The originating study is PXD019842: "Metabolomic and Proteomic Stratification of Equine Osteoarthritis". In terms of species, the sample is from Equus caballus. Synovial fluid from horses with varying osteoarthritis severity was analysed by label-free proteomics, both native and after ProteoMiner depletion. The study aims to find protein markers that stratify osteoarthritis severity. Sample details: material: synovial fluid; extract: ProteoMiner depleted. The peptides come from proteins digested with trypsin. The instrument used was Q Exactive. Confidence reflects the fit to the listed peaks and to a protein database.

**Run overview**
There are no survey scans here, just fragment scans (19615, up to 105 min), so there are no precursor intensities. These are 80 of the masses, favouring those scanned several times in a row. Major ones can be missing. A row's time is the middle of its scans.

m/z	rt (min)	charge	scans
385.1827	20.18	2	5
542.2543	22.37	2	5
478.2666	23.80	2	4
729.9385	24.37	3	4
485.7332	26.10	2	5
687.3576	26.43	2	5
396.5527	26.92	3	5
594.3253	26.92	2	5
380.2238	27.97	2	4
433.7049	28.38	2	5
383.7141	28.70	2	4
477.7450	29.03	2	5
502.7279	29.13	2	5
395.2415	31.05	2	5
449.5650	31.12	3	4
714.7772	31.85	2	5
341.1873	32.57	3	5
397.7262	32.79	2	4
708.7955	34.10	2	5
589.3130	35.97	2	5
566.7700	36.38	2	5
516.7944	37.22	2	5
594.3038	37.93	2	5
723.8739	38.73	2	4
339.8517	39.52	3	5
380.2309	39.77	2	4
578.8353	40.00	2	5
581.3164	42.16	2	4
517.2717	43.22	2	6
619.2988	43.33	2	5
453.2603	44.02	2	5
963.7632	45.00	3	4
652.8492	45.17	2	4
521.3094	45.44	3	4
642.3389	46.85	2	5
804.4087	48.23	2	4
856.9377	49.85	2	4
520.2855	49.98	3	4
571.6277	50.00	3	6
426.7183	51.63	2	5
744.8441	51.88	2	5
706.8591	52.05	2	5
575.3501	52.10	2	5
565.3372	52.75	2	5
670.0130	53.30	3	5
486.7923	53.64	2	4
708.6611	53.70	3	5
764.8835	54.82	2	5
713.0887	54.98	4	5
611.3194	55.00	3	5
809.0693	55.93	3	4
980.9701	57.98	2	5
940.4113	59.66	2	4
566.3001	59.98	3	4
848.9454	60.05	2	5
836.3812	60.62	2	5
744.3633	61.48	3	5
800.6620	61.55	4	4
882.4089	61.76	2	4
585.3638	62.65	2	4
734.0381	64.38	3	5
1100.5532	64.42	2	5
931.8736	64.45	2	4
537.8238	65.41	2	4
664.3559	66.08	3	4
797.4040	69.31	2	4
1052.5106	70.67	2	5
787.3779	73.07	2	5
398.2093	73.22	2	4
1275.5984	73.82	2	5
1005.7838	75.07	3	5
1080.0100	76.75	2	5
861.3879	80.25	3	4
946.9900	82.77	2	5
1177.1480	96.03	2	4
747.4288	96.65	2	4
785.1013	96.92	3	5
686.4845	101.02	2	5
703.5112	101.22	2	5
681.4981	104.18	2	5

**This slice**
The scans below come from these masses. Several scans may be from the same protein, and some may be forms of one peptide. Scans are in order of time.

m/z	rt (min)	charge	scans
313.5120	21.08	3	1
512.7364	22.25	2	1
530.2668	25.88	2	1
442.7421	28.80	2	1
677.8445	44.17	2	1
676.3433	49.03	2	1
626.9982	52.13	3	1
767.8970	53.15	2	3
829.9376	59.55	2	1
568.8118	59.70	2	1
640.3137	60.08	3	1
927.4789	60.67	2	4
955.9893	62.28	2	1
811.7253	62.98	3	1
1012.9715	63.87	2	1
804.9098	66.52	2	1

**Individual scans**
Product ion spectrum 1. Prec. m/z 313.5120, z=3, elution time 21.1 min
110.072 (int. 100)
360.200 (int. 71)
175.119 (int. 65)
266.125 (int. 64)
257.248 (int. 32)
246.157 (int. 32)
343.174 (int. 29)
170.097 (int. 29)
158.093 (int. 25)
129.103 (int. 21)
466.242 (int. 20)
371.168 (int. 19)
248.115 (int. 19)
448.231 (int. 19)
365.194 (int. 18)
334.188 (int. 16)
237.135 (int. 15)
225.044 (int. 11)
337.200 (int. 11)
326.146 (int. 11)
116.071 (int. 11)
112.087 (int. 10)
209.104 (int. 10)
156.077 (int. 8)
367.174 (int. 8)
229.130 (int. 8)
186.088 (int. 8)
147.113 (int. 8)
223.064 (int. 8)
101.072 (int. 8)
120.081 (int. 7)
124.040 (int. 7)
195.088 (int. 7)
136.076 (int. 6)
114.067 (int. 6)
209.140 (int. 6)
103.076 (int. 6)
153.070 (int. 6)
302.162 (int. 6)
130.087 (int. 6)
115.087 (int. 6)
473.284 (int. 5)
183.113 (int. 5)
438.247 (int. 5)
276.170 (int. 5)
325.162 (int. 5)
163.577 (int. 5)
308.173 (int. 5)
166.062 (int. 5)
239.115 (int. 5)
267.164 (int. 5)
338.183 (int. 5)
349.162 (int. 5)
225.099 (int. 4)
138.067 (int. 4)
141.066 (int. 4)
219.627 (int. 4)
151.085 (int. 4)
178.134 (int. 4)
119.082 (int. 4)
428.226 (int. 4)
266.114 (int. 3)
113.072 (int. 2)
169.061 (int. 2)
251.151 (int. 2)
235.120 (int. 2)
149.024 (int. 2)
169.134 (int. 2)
Sequence: GAHVTINAR
Estimated probability: 0.99
Ion assignments:
- 101.07: a2
- 110.07: imm(H)
- 112.09: imm(R-NH3)
- 158.09: y1-NH3
- 175.12: y1
- 186.09: int(NA)
- 209.10: int(AH)
- 209.14: int(HV-CO)
- 229.13: y2-NH3
- 237.14: int(HV)
- 246.16: y2
- 248.12: b3-H2O
- 266.13: b3
- 308.17: int(AHV)
- 337.20: a4
- 338.18: b7-H2O²⁺
- 343.17: y3-NH3
- 360.20: y3
- 365.19: b4
- 438.25: a5
- 448.23: b5-H2O
- 466.24: b5
- 473.28: y4

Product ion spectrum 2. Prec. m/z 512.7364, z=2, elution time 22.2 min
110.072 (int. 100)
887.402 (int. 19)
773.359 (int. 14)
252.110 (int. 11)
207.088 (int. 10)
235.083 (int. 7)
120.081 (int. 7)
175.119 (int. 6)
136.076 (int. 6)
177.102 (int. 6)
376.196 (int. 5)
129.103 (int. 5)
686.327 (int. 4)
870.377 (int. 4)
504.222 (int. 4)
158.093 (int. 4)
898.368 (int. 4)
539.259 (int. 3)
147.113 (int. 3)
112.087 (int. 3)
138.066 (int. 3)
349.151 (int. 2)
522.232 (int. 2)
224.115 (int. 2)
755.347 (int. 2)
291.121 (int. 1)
Sequence: HNSFYGSGR
Estimated probability: 0.99
Ion assignments:
- 110.07: imm(H)
- 112.09: imm(R-NH3)
- 120.08: imm(F)
- 136.08: imm(Y)
- 158.09: y1-NH3
- 175.12: y1
- 224.12: a2
- 235.08: b2-NH3
- 252.11: b2
- 349.15: int(NSF)
- 376.20: y4
- 504.22: parent-NH3²⁺
- 522.23: y5-NH3
- 539.26: y5
- 686.33: y6
- 755.35: y7-H2O
- 773.36: y7
- 870.38: y8-NH3
- 887.40: y8

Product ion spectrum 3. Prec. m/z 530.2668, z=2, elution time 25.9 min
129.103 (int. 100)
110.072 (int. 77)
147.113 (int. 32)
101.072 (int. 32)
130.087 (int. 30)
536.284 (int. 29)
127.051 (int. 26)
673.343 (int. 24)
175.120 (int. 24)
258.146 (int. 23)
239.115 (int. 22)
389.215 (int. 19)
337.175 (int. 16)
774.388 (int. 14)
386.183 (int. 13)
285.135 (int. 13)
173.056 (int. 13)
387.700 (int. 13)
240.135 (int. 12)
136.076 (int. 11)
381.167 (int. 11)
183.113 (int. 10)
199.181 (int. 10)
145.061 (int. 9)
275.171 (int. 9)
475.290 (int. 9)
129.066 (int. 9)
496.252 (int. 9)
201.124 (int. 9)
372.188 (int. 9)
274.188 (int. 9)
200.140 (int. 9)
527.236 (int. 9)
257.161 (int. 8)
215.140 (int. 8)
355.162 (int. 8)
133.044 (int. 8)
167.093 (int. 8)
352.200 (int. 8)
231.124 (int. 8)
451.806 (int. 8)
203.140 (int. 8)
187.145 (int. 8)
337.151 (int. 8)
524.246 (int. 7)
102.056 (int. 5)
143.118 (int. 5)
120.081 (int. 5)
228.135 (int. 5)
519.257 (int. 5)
Sequence: GDLTHFNQK
Estimated probability: 0.99
Ion assignments:
- 101.07: imm(Q)
- 110.07: imm(H)
- 120.08: imm(F)
- 129.10: y1-H2O
- 130.09: y1-NH3
- 145.06: a2
- 147.11: y1
- 173.06: b2
- 187.15: int(LT-CO)
- 215.14: int(LT)
- 239.12: int(TH)
- 257.16: y2-H2O
- 258.15: a3
- 275.17: y2
- 285.14: int(HF)
- 337.18: y5²⁺
- 352.20: int(LTH)
- 372.19: y3-NH3
- 386.18: int(THF)
- 387.70: y6²⁺
- 389.22: y3
- 496.25: a5
- 519.26: y4-NH3
- 524.25: b5
- 527.24: int(HFNQ)
- 536.28: y4
- 673.34: y5
- 774.39: y6

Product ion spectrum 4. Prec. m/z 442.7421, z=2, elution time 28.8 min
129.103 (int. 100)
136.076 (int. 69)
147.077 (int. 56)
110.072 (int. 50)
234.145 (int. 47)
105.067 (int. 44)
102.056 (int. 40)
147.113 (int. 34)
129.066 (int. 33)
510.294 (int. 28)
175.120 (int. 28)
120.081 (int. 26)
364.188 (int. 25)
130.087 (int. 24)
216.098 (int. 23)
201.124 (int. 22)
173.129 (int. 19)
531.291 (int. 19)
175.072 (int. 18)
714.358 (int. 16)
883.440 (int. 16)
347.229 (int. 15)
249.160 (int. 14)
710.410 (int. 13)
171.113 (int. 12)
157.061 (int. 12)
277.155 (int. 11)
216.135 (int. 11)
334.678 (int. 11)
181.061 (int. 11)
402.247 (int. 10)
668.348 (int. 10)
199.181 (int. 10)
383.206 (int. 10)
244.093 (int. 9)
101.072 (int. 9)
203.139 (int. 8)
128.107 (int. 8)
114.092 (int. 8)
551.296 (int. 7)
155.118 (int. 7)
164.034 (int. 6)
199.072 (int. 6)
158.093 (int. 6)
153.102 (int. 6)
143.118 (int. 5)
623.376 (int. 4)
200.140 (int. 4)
Sequence: SSSIYISK
Estimated probability: 0.99
Ion assignments:
- 129.10: y1-H2O
- 130.09: y1-NH3
- 136.08: imm(Y)
- 147.08: a2
- 147.11: y1
- 157.06: b2-H2O
- 175.07: b2
- 216.14: y2-H2O
- 234.15: y2
- 244.09: b3-H2O
- 347.23: y3
- 364.19: int(SIY)
- 510.29: y4
- 623.38: y5
- 710.41: y6

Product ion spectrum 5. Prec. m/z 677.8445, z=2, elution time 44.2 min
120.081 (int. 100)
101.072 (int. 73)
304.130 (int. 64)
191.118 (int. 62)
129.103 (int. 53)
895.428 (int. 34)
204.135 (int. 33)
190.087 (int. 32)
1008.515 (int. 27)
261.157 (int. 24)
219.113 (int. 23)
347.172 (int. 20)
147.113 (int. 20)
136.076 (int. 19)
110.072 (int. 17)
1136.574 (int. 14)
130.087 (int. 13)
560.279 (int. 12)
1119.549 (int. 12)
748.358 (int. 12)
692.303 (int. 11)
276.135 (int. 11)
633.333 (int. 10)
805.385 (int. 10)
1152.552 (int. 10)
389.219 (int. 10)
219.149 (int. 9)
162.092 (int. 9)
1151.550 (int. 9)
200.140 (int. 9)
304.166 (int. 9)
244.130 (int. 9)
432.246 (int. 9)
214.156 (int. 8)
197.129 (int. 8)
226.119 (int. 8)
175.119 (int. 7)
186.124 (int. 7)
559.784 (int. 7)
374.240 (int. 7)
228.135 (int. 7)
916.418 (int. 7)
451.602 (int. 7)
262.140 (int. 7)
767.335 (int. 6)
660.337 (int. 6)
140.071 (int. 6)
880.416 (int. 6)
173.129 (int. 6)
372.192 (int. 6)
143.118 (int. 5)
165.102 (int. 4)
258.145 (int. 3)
Sequence: AFQLFDRTGDGK
Estimated probability: 0.99
Ion assignments:
- 101.07: imm(Q)
- 120.08: imm(F)
- 129.10: y1-H2O
- 130.09: y1-NH3
- 147.11: y1
- 186.12: y2-H2O
- 191.12: a2
- 204.14: y2
- 219.11: b2
- 276.14: int(FQ)
- 347.17: b3
- 389.22: int(FQL)
- 559.78: y10-H2O²⁺
- 560.28: y10-NH3²⁺
- 633.33: y6
- 748.36: y7
- 895.43: y8
- 1008.52: y9
- 1119.55: y10-NH3
- 1136.57: y10
- 1151.55: b10
- 1152.55: b10+i

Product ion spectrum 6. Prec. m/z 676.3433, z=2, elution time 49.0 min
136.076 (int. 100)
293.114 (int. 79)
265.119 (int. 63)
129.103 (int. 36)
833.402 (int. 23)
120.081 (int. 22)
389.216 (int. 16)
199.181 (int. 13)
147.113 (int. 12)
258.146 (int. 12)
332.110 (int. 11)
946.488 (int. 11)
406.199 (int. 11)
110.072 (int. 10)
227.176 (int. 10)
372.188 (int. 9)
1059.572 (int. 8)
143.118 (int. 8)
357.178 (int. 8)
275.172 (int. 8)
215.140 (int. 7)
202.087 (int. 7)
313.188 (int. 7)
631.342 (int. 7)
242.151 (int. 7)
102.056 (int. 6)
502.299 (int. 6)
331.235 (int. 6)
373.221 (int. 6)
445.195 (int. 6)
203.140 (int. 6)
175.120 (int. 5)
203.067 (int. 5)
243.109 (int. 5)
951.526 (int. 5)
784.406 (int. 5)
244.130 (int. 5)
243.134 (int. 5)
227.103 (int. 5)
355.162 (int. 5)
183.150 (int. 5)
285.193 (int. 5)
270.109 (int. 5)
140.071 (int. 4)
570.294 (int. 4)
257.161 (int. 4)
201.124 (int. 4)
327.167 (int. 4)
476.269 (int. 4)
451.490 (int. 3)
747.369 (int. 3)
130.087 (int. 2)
Sequence: YELLSDELNQK
Estimated probability: 0.99
Ion assignments:
- 102.06: imm(E)
- 129.10: y1-H2O
- 130.09: y1-NH3
- 136.08: imm(Y)
- 147.11: y1
- 199.18: int(LL-CO)
- 201.12: int(LS)
- 203.07: int(SD)
- 215.14: int(EL-CO)
- 227.18: int(LL)
- 243.11: int(NQ)
- 243.13: int(EL)
- 257.16: y2-H2O
- 258.15: y2-NH3
- 265.12: a2
- 275.17: y2
- 293.11: b2
- 332.11: int(SDE)
- 357.18: int(ELN)
- 372.19: y3-NH3
- 389.22: y3
- 406.20: b3
- 445.20: int(LSDE)
- 502.30: y4
- 631.34: y5
- 833.40: y7
- 946.49: y8
- 1059.57: y9

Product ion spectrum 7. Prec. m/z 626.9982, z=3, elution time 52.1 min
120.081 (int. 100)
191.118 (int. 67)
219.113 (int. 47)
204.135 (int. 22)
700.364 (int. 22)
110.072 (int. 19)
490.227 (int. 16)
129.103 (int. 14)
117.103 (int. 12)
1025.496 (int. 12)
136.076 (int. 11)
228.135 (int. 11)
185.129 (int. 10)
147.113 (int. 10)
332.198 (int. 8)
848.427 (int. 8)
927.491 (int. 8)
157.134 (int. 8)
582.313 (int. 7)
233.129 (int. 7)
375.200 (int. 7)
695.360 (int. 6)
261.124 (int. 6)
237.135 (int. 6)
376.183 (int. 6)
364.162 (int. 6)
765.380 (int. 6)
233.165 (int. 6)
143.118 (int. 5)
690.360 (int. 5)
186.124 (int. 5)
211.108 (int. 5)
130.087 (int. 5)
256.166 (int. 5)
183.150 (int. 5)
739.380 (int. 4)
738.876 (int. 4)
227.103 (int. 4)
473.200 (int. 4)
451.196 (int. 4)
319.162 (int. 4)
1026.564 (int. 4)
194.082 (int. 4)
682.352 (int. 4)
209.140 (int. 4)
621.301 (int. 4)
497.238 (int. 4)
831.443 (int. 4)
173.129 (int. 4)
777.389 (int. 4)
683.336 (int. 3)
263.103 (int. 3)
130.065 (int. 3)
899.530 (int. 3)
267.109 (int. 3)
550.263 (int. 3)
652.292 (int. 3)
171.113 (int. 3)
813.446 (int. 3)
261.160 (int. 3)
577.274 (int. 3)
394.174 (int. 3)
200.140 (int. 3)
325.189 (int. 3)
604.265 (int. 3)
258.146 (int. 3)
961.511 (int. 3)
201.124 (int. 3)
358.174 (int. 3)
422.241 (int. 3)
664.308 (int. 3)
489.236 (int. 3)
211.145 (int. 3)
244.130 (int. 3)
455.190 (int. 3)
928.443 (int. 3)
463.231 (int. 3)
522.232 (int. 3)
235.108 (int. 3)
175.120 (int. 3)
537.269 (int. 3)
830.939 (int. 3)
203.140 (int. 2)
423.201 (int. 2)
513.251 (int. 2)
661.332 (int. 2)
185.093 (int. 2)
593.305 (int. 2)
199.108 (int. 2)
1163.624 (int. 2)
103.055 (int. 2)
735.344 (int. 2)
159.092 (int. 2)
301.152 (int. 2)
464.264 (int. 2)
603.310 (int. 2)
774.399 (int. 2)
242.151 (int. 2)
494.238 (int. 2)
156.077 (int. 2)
Sequence: AFLASPEHVNLPINGN[+0.9840]GK
Estimated probability: 0.95
Ion assignments:
- 110.07: imm(H)
- 120.08: imm(F)
- 129.10: y1-H2O
- 130.09: y1-NH3
- 147.11: y1
- 157.13: int(LA-CO)
- 183.15: int(LP-CO)
- 185.09: int(SP)
- 185.13: int(LA)
- 186.12: y2-H2O
- 191.12: a2
- 199.11: int(PE-CO)
- 200.14: int(NL-CO)
- 204.14: y2
- 209.14: int(HV-CO)
- 211.15: int(LP)
- 219.11: b2
- 227.10: int(PE)
- 228.14: int(NL)
- 233.17: int(FL-CO)
- 237.14: int(HV)
- 261.16: int(FL)
- 267.11: int(EH)
- 301.15: y3-H2O
- 319.16: y3
- 325.19: int(NLP)
- 332.20: b3
- 358.17: y4-H2O
- 364.16: int(PEH)
- 376.18: y4
- 451.20: int(SPEH)
- 463.23: int(PEHV)
- 464.26: int(HVNL)
- 473.20: y5-NH3
- 490.23: y5
- 497.24: int(PINGN[+0.9840])
- 577.27: int(PEHVN)
- 582.31: y11²⁺
- 603.31: y6
- 683.34: y7-NH3
- 690.36: int(PEHVNL)
- 695.36: y13²⁺
- 700.36: y7
- 738.88: y14²⁺
- 739.38: y14²⁺+i
- 774.40: y15²⁺
- 813.45: y8
- 830.94: y16²⁺
- 831.44: y16²⁺+i
- 927.49: y9
- 1026.56: y10
- 1163.62: y11

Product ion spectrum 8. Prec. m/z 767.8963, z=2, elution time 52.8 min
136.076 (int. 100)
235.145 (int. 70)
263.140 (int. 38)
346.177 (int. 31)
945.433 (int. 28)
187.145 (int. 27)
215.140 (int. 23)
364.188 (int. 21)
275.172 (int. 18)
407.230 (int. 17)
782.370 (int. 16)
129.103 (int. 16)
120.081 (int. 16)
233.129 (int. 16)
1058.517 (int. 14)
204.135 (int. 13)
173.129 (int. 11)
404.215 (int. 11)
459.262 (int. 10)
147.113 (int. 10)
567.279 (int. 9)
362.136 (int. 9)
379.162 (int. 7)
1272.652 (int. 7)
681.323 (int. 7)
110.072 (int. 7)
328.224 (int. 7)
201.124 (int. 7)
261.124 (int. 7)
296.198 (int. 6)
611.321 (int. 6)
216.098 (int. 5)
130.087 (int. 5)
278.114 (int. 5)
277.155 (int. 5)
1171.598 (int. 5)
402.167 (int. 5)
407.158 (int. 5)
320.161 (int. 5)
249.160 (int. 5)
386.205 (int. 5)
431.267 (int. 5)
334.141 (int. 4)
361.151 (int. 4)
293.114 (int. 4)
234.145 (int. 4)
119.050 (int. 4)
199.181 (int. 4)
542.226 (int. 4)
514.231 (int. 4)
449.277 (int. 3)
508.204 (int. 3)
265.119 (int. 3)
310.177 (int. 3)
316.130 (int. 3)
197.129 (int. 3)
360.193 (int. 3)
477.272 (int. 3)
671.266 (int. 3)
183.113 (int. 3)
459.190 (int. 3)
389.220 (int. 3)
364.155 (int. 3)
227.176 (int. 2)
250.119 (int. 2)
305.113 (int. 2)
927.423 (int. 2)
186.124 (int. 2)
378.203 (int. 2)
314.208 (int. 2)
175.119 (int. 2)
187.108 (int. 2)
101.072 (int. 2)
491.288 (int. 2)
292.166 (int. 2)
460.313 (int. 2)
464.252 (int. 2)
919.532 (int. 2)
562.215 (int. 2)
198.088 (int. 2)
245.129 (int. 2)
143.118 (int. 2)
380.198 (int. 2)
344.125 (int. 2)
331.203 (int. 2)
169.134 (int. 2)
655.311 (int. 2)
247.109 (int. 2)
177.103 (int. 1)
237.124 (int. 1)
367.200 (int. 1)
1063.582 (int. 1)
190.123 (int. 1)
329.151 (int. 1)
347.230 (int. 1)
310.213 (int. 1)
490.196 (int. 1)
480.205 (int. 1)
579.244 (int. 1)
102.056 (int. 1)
Sequence: YVTLIYTNYEAGK
Estimated probability: 0.99
Ion assignments:
- 102.06: imm(E)
- 129.10: y1-H2O
- 130.09: y1-NH3
- 136.08: imm(Y)
- 147.11: y1
- 173.13: int(VT-CO)
- 183.11: int(VT-H2O)
- 186.12: y2-H2O
- 187.11: y2-NH3
- 187.15: int(TL-CO)
- 197.13: int(TL-H2O)
- 198.09: int(TN-H2O)
- 199.18: int(LI-CO)
- 201.12: int(VT)
- 204.14: y2
- 215.14: int(TL)
- 216.10: int(TN)
- 227.18: int(LI)
- 235.15: a2
- 237.12: int(YT-CO)
- 245.13: b2-H2O
- 247.11: int(YT-H2O)
- 249.16: int(IY-CO)
- 250.12: int(NY-CO)
- 263.14: b2
- 265.12: int(YT)
- 275.17: y3
- 277.16: int(IY)
- 278.11: int(NY)
- 293.11: int(YE)
- 296.20: int(VTL-H2O)
- 310.21: int(TLI-H2O)
- 314.21: int(VTL)
- 328.22: int(TLI)
- 346.18: b3-H2O
- 360.19: int(IYT-H2O)
- 361.15: int(YTN-H2O)
- 364.19: b3
- 378.20: int(IYT)
- 379.16: int(YTN)
- 386.21: y4-H2O
- 404.22: y4
- 407.16: int(NYE)
- 449.28: a4
- 459.26: b4-H2O
- 477.27: b4
- 491.29: int(TLIY)
- 508.20: int(TNYE)
- 542.23: int(YTNY)
- 567.28: y5
- 681.32: y6
- 782.37: y7
- 927.42: y8-H2O
- 945.43: y8
- 1058.52: y9
- 1171.60: y10
- 1272.65: y11

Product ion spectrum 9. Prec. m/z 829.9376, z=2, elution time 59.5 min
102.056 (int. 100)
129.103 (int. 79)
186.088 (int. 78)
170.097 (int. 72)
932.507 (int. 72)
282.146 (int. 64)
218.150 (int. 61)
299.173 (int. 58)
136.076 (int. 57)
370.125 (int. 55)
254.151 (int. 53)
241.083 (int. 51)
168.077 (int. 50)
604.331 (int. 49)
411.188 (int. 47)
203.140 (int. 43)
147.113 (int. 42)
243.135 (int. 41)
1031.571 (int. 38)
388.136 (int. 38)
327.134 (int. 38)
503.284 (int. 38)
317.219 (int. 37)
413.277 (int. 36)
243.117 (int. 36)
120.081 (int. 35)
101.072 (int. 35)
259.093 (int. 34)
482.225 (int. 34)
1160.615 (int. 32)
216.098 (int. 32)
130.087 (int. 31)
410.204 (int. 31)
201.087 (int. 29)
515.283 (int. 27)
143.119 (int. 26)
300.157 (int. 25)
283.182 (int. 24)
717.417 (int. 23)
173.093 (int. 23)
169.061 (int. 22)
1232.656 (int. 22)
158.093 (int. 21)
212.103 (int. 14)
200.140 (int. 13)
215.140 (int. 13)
Sequence: QGLEAEVSQLTGEVAK
Estimated probability: 0.99
Ion assignments:
- 101.07: a1
- 102.06: imm(E)
- 129.10: y1-H2O
- 130.09: y1-NH3
- 147.11: y1
- 158.09: a2
- 168.08: b2-H2O
- 169.06: b2-NH3
- 173.09: int(EA-CO)
- 186.09: b2
- 200.14: y2-H2O
- 201.09: int(EA)
- 215.14: int(LT)
- 216.10: int(SQ)
- 218.15: y2
- 243.14: int(LE)
- 282.15: b3-NH3
- 299.17: b3
- 300.16: int(GLE)
- 317.22: y3
- 410.20: b4-H2O
- 411.19: b4-NH3
- 482.23: b5-NH3
- 503.28: y5
- 604.33: y6
- 717.42: y7
- 932.51: y9
- 1031.57: y10
- 1160.62: y11

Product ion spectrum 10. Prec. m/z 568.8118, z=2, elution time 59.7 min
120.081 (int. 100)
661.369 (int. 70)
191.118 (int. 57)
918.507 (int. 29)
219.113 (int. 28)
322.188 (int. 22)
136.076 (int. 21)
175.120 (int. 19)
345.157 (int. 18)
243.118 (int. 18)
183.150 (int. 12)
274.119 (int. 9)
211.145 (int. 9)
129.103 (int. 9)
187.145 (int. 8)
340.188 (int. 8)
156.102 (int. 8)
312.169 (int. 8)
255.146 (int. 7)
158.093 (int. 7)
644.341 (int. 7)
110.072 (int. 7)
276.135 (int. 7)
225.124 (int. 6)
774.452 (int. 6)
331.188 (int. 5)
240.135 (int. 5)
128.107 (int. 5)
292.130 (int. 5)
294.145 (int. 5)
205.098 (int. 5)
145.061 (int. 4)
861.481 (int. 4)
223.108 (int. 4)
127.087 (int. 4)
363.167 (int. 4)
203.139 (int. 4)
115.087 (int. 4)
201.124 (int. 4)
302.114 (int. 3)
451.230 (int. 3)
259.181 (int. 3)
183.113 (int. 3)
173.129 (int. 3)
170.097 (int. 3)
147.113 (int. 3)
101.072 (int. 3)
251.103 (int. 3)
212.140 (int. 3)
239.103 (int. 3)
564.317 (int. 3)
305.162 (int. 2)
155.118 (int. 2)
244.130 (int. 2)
Sequence: AFGSIPIEFR
Estimated probability: 0.99
Ion assignments:
- 120.08: imm(F)
- 145.06: int(GS)
- 158.09: y1-NH3
- 173.13: int(SI-CO)
- 175.12: y1
- 183.11: int(SI-H2O)
- 183.15: int(IP-CO)
- 191.12: a2
- 201.12: int(SI)
- 205.10: int(FG)
- 211.15: int(IP)
- 219.11: b2
- 274.12: int(FGS-H2O)
- 276.14: b3
- 292.13: int(FGS)
- 305.16: y2-NH3
- 322.19: y2
- 331.19: y5²⁺
- 340.19: int(PIE)
- 345.16: b4-H2O
- 363.17: b4
- 451.23: y3
- 564.32: y4
- 644.34: y5-NH3
- 661.37: y5
- 774.45: y6
- 861.48: y7
- 918.51: y8

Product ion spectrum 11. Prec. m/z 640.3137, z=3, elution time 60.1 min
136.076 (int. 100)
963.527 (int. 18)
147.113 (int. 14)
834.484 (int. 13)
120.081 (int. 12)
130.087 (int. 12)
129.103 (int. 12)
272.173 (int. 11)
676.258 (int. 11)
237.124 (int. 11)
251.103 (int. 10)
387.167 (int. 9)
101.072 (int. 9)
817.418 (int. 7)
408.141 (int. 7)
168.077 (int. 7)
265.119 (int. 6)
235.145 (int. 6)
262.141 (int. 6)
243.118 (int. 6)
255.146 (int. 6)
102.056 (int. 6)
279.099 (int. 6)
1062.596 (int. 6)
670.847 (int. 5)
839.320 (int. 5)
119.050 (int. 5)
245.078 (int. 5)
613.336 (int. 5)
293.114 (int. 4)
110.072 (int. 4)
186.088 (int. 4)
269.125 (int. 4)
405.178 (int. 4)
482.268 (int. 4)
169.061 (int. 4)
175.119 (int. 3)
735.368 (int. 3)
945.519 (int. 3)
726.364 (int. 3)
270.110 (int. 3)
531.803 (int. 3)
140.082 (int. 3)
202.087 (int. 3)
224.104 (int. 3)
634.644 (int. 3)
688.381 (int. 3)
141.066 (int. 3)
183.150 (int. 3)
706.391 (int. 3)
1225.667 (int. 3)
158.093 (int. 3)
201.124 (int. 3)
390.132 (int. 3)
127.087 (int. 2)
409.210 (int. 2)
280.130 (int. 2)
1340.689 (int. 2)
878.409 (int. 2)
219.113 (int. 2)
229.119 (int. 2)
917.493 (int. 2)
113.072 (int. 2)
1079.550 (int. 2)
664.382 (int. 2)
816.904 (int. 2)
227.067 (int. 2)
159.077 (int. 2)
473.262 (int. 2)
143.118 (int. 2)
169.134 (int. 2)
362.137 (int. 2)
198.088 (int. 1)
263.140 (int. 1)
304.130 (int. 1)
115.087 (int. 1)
Sequence: QGTYEDYVEGLRVFDK
Estimated probability: 0.99
Ion assignments:
- 101.07: a1
- 102.06: imm(E)
- 120.08: imm(F)
- 129.10: y1-H2O
- 130.09: y1-NH3
- 136.08: imm(Y)
- 141.07: int(GT-H2O)
- 147.11: y1
- 158.09: a2
- 159.08: int(GT)
- 168.08: b2-H2O
- 169.06: b2-NH3
- 186.09: b2
- 201.12: int(VE-CO)
- 227.07: int(ED-H2O)
- 229.12: int(VE)
- 235.15: int(YV-CO)
- 237.12: int(TY-CO)
- 245.08: int(ED)
- 251.10: int(DY-CO)
- 262.14: y2
- 263.14: int(YV)
- 265.12: int(TY)
- 269.13: b3-H2O
- 270.11: b3-NH3
- 279.10: int(DY)
- 293.11: int(YE)
- 390.13: int(YED-H2O)
- 408.14: int(YED)
- 409.21: y3
- 473.26: y8-H2O²⁺
- 482.27: y8²⁺
- 531.80: y9²⁺
- 613.34: y10²⁺
- 664.38: y5
- 670.85: y11²⁺
- 676.26: b6-H2O
- 726.36: y12-H2O²⁺
- 735.37: y12²⁺
- 816.90: y13²⁺
- 834.48: y7
- 839.32: b7-H2O
- 945.52: y8-H2O
- 963.53: y8
- 1062.60: y9
- 1225.67: y10
- 1340.69: y11

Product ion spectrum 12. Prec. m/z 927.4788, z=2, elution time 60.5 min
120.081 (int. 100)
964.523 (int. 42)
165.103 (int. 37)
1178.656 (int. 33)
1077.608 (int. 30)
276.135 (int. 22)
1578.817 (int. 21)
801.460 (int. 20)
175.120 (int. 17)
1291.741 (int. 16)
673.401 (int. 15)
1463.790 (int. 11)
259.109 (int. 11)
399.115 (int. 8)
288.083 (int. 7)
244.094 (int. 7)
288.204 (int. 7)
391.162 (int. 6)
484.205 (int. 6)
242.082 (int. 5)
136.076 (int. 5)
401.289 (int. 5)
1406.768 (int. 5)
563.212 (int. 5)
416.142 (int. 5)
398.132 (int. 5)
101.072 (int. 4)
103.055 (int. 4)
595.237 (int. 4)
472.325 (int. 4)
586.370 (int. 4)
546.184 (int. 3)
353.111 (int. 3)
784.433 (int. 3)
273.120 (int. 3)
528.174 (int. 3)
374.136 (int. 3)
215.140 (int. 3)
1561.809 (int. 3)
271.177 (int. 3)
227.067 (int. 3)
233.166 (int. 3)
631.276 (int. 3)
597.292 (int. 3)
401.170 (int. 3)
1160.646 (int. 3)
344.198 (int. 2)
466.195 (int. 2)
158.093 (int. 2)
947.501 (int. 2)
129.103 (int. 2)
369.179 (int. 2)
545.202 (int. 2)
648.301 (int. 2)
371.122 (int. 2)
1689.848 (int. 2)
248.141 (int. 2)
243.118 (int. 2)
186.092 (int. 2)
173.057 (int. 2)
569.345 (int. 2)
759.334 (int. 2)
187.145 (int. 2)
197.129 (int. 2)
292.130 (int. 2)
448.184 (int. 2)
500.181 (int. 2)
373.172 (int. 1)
Sequence: FQDGDLTLYQSNAILR
Estimated probability: 0.99
Ion assignments:
- 101.07: imm(Q)
- 120.08: imm(F)
- 136.08: imm(Y)
- 158.09: y1-NH3
- 173.06: int(DG)
- 175.12: y1
- 187.15: int(LT-CO)
- 197.13: int(LT-H2O)
- 215.14: int(LT)
- 244.09: int(QD)
- 248.14: a2
- 259.11: b2-NH3
- 271.18: y2-NH3
- 273.12: int(SNA)
- 276.14: b2
- 288.08: int(DGD)
- 288.20: y2
- 292.13: int(YQ)
- 374.14: b3-NH3
- 391.16: b3
- 401.17: int(DGDL)
- 401.29: y3
- 416.14: int(QDGD)
- 448.18: b4
- 472.33: y4
- 545.20: b5-H2O
- 546.18: b5-NH3
- 563.21: b5
- 569.35: y5-NH3
- 586.37: y5
- 673.40: y6
- 759.33: b7-H2O
- 784.43: y7-NH3
- 801.46: y7
- 947.50: y8-NH3
- 964.52: y8
- 1077.61: y9
- 1160.65: y10-H2O
- 1178.66: y10
- 1291.74: y11
- 1406.77: y12
- 1463.79: y13
- 1578.82: y14
- 1689.85: y15-NH3

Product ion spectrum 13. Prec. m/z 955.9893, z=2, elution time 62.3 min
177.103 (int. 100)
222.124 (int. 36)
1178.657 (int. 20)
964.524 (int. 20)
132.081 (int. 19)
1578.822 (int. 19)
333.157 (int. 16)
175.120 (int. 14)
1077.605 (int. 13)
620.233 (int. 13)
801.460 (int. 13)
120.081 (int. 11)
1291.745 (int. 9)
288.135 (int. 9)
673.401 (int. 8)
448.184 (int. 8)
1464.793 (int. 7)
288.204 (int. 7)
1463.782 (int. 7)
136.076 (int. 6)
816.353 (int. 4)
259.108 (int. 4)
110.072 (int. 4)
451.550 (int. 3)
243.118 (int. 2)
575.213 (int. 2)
Against scan 12, this peptide measures about 57.02 Da heavier. The peaks in common include that scan's y6, y7, y8, y9, y10, y11, y13 and y14. Moved by the same mass: that scan's b2 to 333.16, b3 to 448.18, b5 to 620.23.
Sequence: [+57.0215]-FQDGDLTLYQSNAILR
Estimated probability: 0.70
Ion assignments:
- 120.08: imm(F)
- 136.08: imm(Y)
- 175.12: y1
- 177.10: a1
- 288.20: y2
- 333.16: b2
- 448.18: b3
- 620.23: b5
- 673.40: y6
- 801.46: y7
- 816.35: b7-H2O
- 964.52: y8
- 1077.61: y9
- 1178.66: y10
- 1291.75: y11
- 1463.78: y13
- 1464.79: y13+i
- 1578.82: y14

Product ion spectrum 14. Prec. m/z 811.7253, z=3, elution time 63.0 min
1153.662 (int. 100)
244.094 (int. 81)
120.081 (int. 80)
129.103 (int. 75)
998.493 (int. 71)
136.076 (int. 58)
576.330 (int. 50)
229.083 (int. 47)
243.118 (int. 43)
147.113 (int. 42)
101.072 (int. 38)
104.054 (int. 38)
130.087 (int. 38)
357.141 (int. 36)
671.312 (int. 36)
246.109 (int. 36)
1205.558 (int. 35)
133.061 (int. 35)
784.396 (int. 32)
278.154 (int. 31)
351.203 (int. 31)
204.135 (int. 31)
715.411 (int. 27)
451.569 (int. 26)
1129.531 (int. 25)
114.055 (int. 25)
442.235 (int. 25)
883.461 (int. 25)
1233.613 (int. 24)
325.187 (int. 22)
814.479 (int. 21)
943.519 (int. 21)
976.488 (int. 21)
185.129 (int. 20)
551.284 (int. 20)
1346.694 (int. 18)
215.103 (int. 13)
Sequence: DQREAALVDMVNDGVEDLRC[+57.0215]K
Estimated probability: 0.99
Ion assignments:
- 101.07: imm(Q)
- 104.05: imm(M)
- 129.10: y1-H2O
- 130.09: y1-NH3
- 147.11: y1
- 244.09: b2
- 442.24: b8²⁺
- 576.33: y4
- 671.31: b6
- 784.40: b7
- 883.46: b8
- 976.49: y8
- 998.49: b9
- 1129.53: b10
- 1205.56: y10
Probably co-isolated: LAGTQPLEVLEAVQR (2+, m/z 812.46): b2 185.13, y6 715.41, y7 814.48, y8 943.52, y10 1153.66

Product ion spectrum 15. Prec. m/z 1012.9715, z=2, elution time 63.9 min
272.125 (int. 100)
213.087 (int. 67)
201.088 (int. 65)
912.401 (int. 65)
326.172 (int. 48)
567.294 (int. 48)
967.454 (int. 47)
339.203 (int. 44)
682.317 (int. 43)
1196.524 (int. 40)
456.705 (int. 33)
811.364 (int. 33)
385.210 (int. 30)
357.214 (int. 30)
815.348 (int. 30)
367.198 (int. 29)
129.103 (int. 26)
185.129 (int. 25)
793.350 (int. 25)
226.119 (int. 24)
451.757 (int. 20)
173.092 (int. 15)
Sequence: EAALVDMVNDGVEDLRC[+47.9847]K
Estimated probability: 0.35
Ion assignments:
- 129.10: y1-H2O
- 173.09: a2
- 185.13: int(AL)
- 201.09: b2
- 272.13: b3
- 357.21: a4
- 367.20: b4-H2O
- 385.21: b4
- 567.29: y4
- 682.32: y5
- 793.35: y6-H2O
- 811.36: y6
- 967.45: y8
- 1196.52: y10

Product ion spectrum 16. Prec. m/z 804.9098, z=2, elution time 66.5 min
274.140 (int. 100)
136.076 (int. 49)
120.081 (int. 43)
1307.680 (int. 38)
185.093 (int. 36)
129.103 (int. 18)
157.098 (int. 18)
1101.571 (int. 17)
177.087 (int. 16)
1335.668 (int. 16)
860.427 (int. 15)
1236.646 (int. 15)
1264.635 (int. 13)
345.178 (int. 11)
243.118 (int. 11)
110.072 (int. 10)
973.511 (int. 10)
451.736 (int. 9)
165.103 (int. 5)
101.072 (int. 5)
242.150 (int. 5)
Sequence: NDFDRLVLQYAPSA
Estimated probability: 0.90
Ion assignments:
- 101.07: imm(Q)
- 120.08: imm(F)
- 136.08: imm(Y)
- 157.10: int(PS-CO)
- 177.09: y2
- 185.09: int(PS)
- 242.15: int(LQ)
- 274.14: y3
- 345.18: y4
- 860.43: b7
- 973.51: b8
- 1101.57: b9
- 1236.65: a10
- 1264.64: b10
- 1307.68: a11
- 1335.67: b11

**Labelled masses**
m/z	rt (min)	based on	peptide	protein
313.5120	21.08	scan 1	GAHVTINAR	DBNL
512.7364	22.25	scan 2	HNSFYGSGR	Xanthine dehydrogenase/oxidase (A0A3Q2H3V8)
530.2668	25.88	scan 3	GDLTHFNQK	Xanthine dehydrogenase/oxidase (A0A3Q2H3V8)
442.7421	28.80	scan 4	SSSIYISK	UGDH
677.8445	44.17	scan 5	AFQLFDRTGDGK	MYL6
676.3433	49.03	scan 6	YELLSDELNQK	KIF5B
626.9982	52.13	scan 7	AFLASPEHVNLPINGN[+0.9840]GK	Glutathione S-transferase (F6VSN2)
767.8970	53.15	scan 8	YVTLIYTNYEAGK	Glutathione S-transferase (F6VSN2)
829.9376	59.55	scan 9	QGLEAEVSQLTGEVAK	DIAPH1
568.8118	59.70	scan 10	AFGSIPIEFR	Xanthine dehydrogenase/oxidase (A0A3Q2H3V8)
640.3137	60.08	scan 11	QGTYEDYVEGLRVFDK	MYL6
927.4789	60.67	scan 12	FQDGDLTLYQSNAILR	Glutathione S-transferase (F6VSN2)
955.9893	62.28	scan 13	[+57.0215]-FQDGDLTLYQSNAILR (uncertain)	Glutathione S-transferase (F6VSN2), if the peptide is right
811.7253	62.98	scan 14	DQREAALVDMVNDGVEDLRC[+57.0215]K	Glutathione S-transferase (F6VSN2)
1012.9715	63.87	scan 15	EAALVDMVNDGVEDLRC[+47.9847]K (only a guess)	Glutathione S-transferase (F6VSN2), if the peptide is right
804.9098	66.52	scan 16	NDFDRLVLQYAPSA	COPE

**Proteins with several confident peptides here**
- Scans 2, 3 and 10: 3 peptides of Xanthine dehydrogenase/oxidase (LOC100054601, A0A3Q2H3V8). These scans cover residues 706-714, 952-960 and 1233-1242 of its 1334 residues.
- Scans 5 and 11: 2 peptides of Myosin light polypeptide 6 (MYL6, A0A3Q2LC54). These scans cover residues 15-26 and 83-98 of its 304 residues.
- Scans 7, 8, 12 and 14: 4 peptides of Glutathione S-transferase (LOC100053249, F6VSN2). These scans cover residues 66-81, 93-126 and 202-219 of its 220 residues. Scans 13 and 15 may belong here too.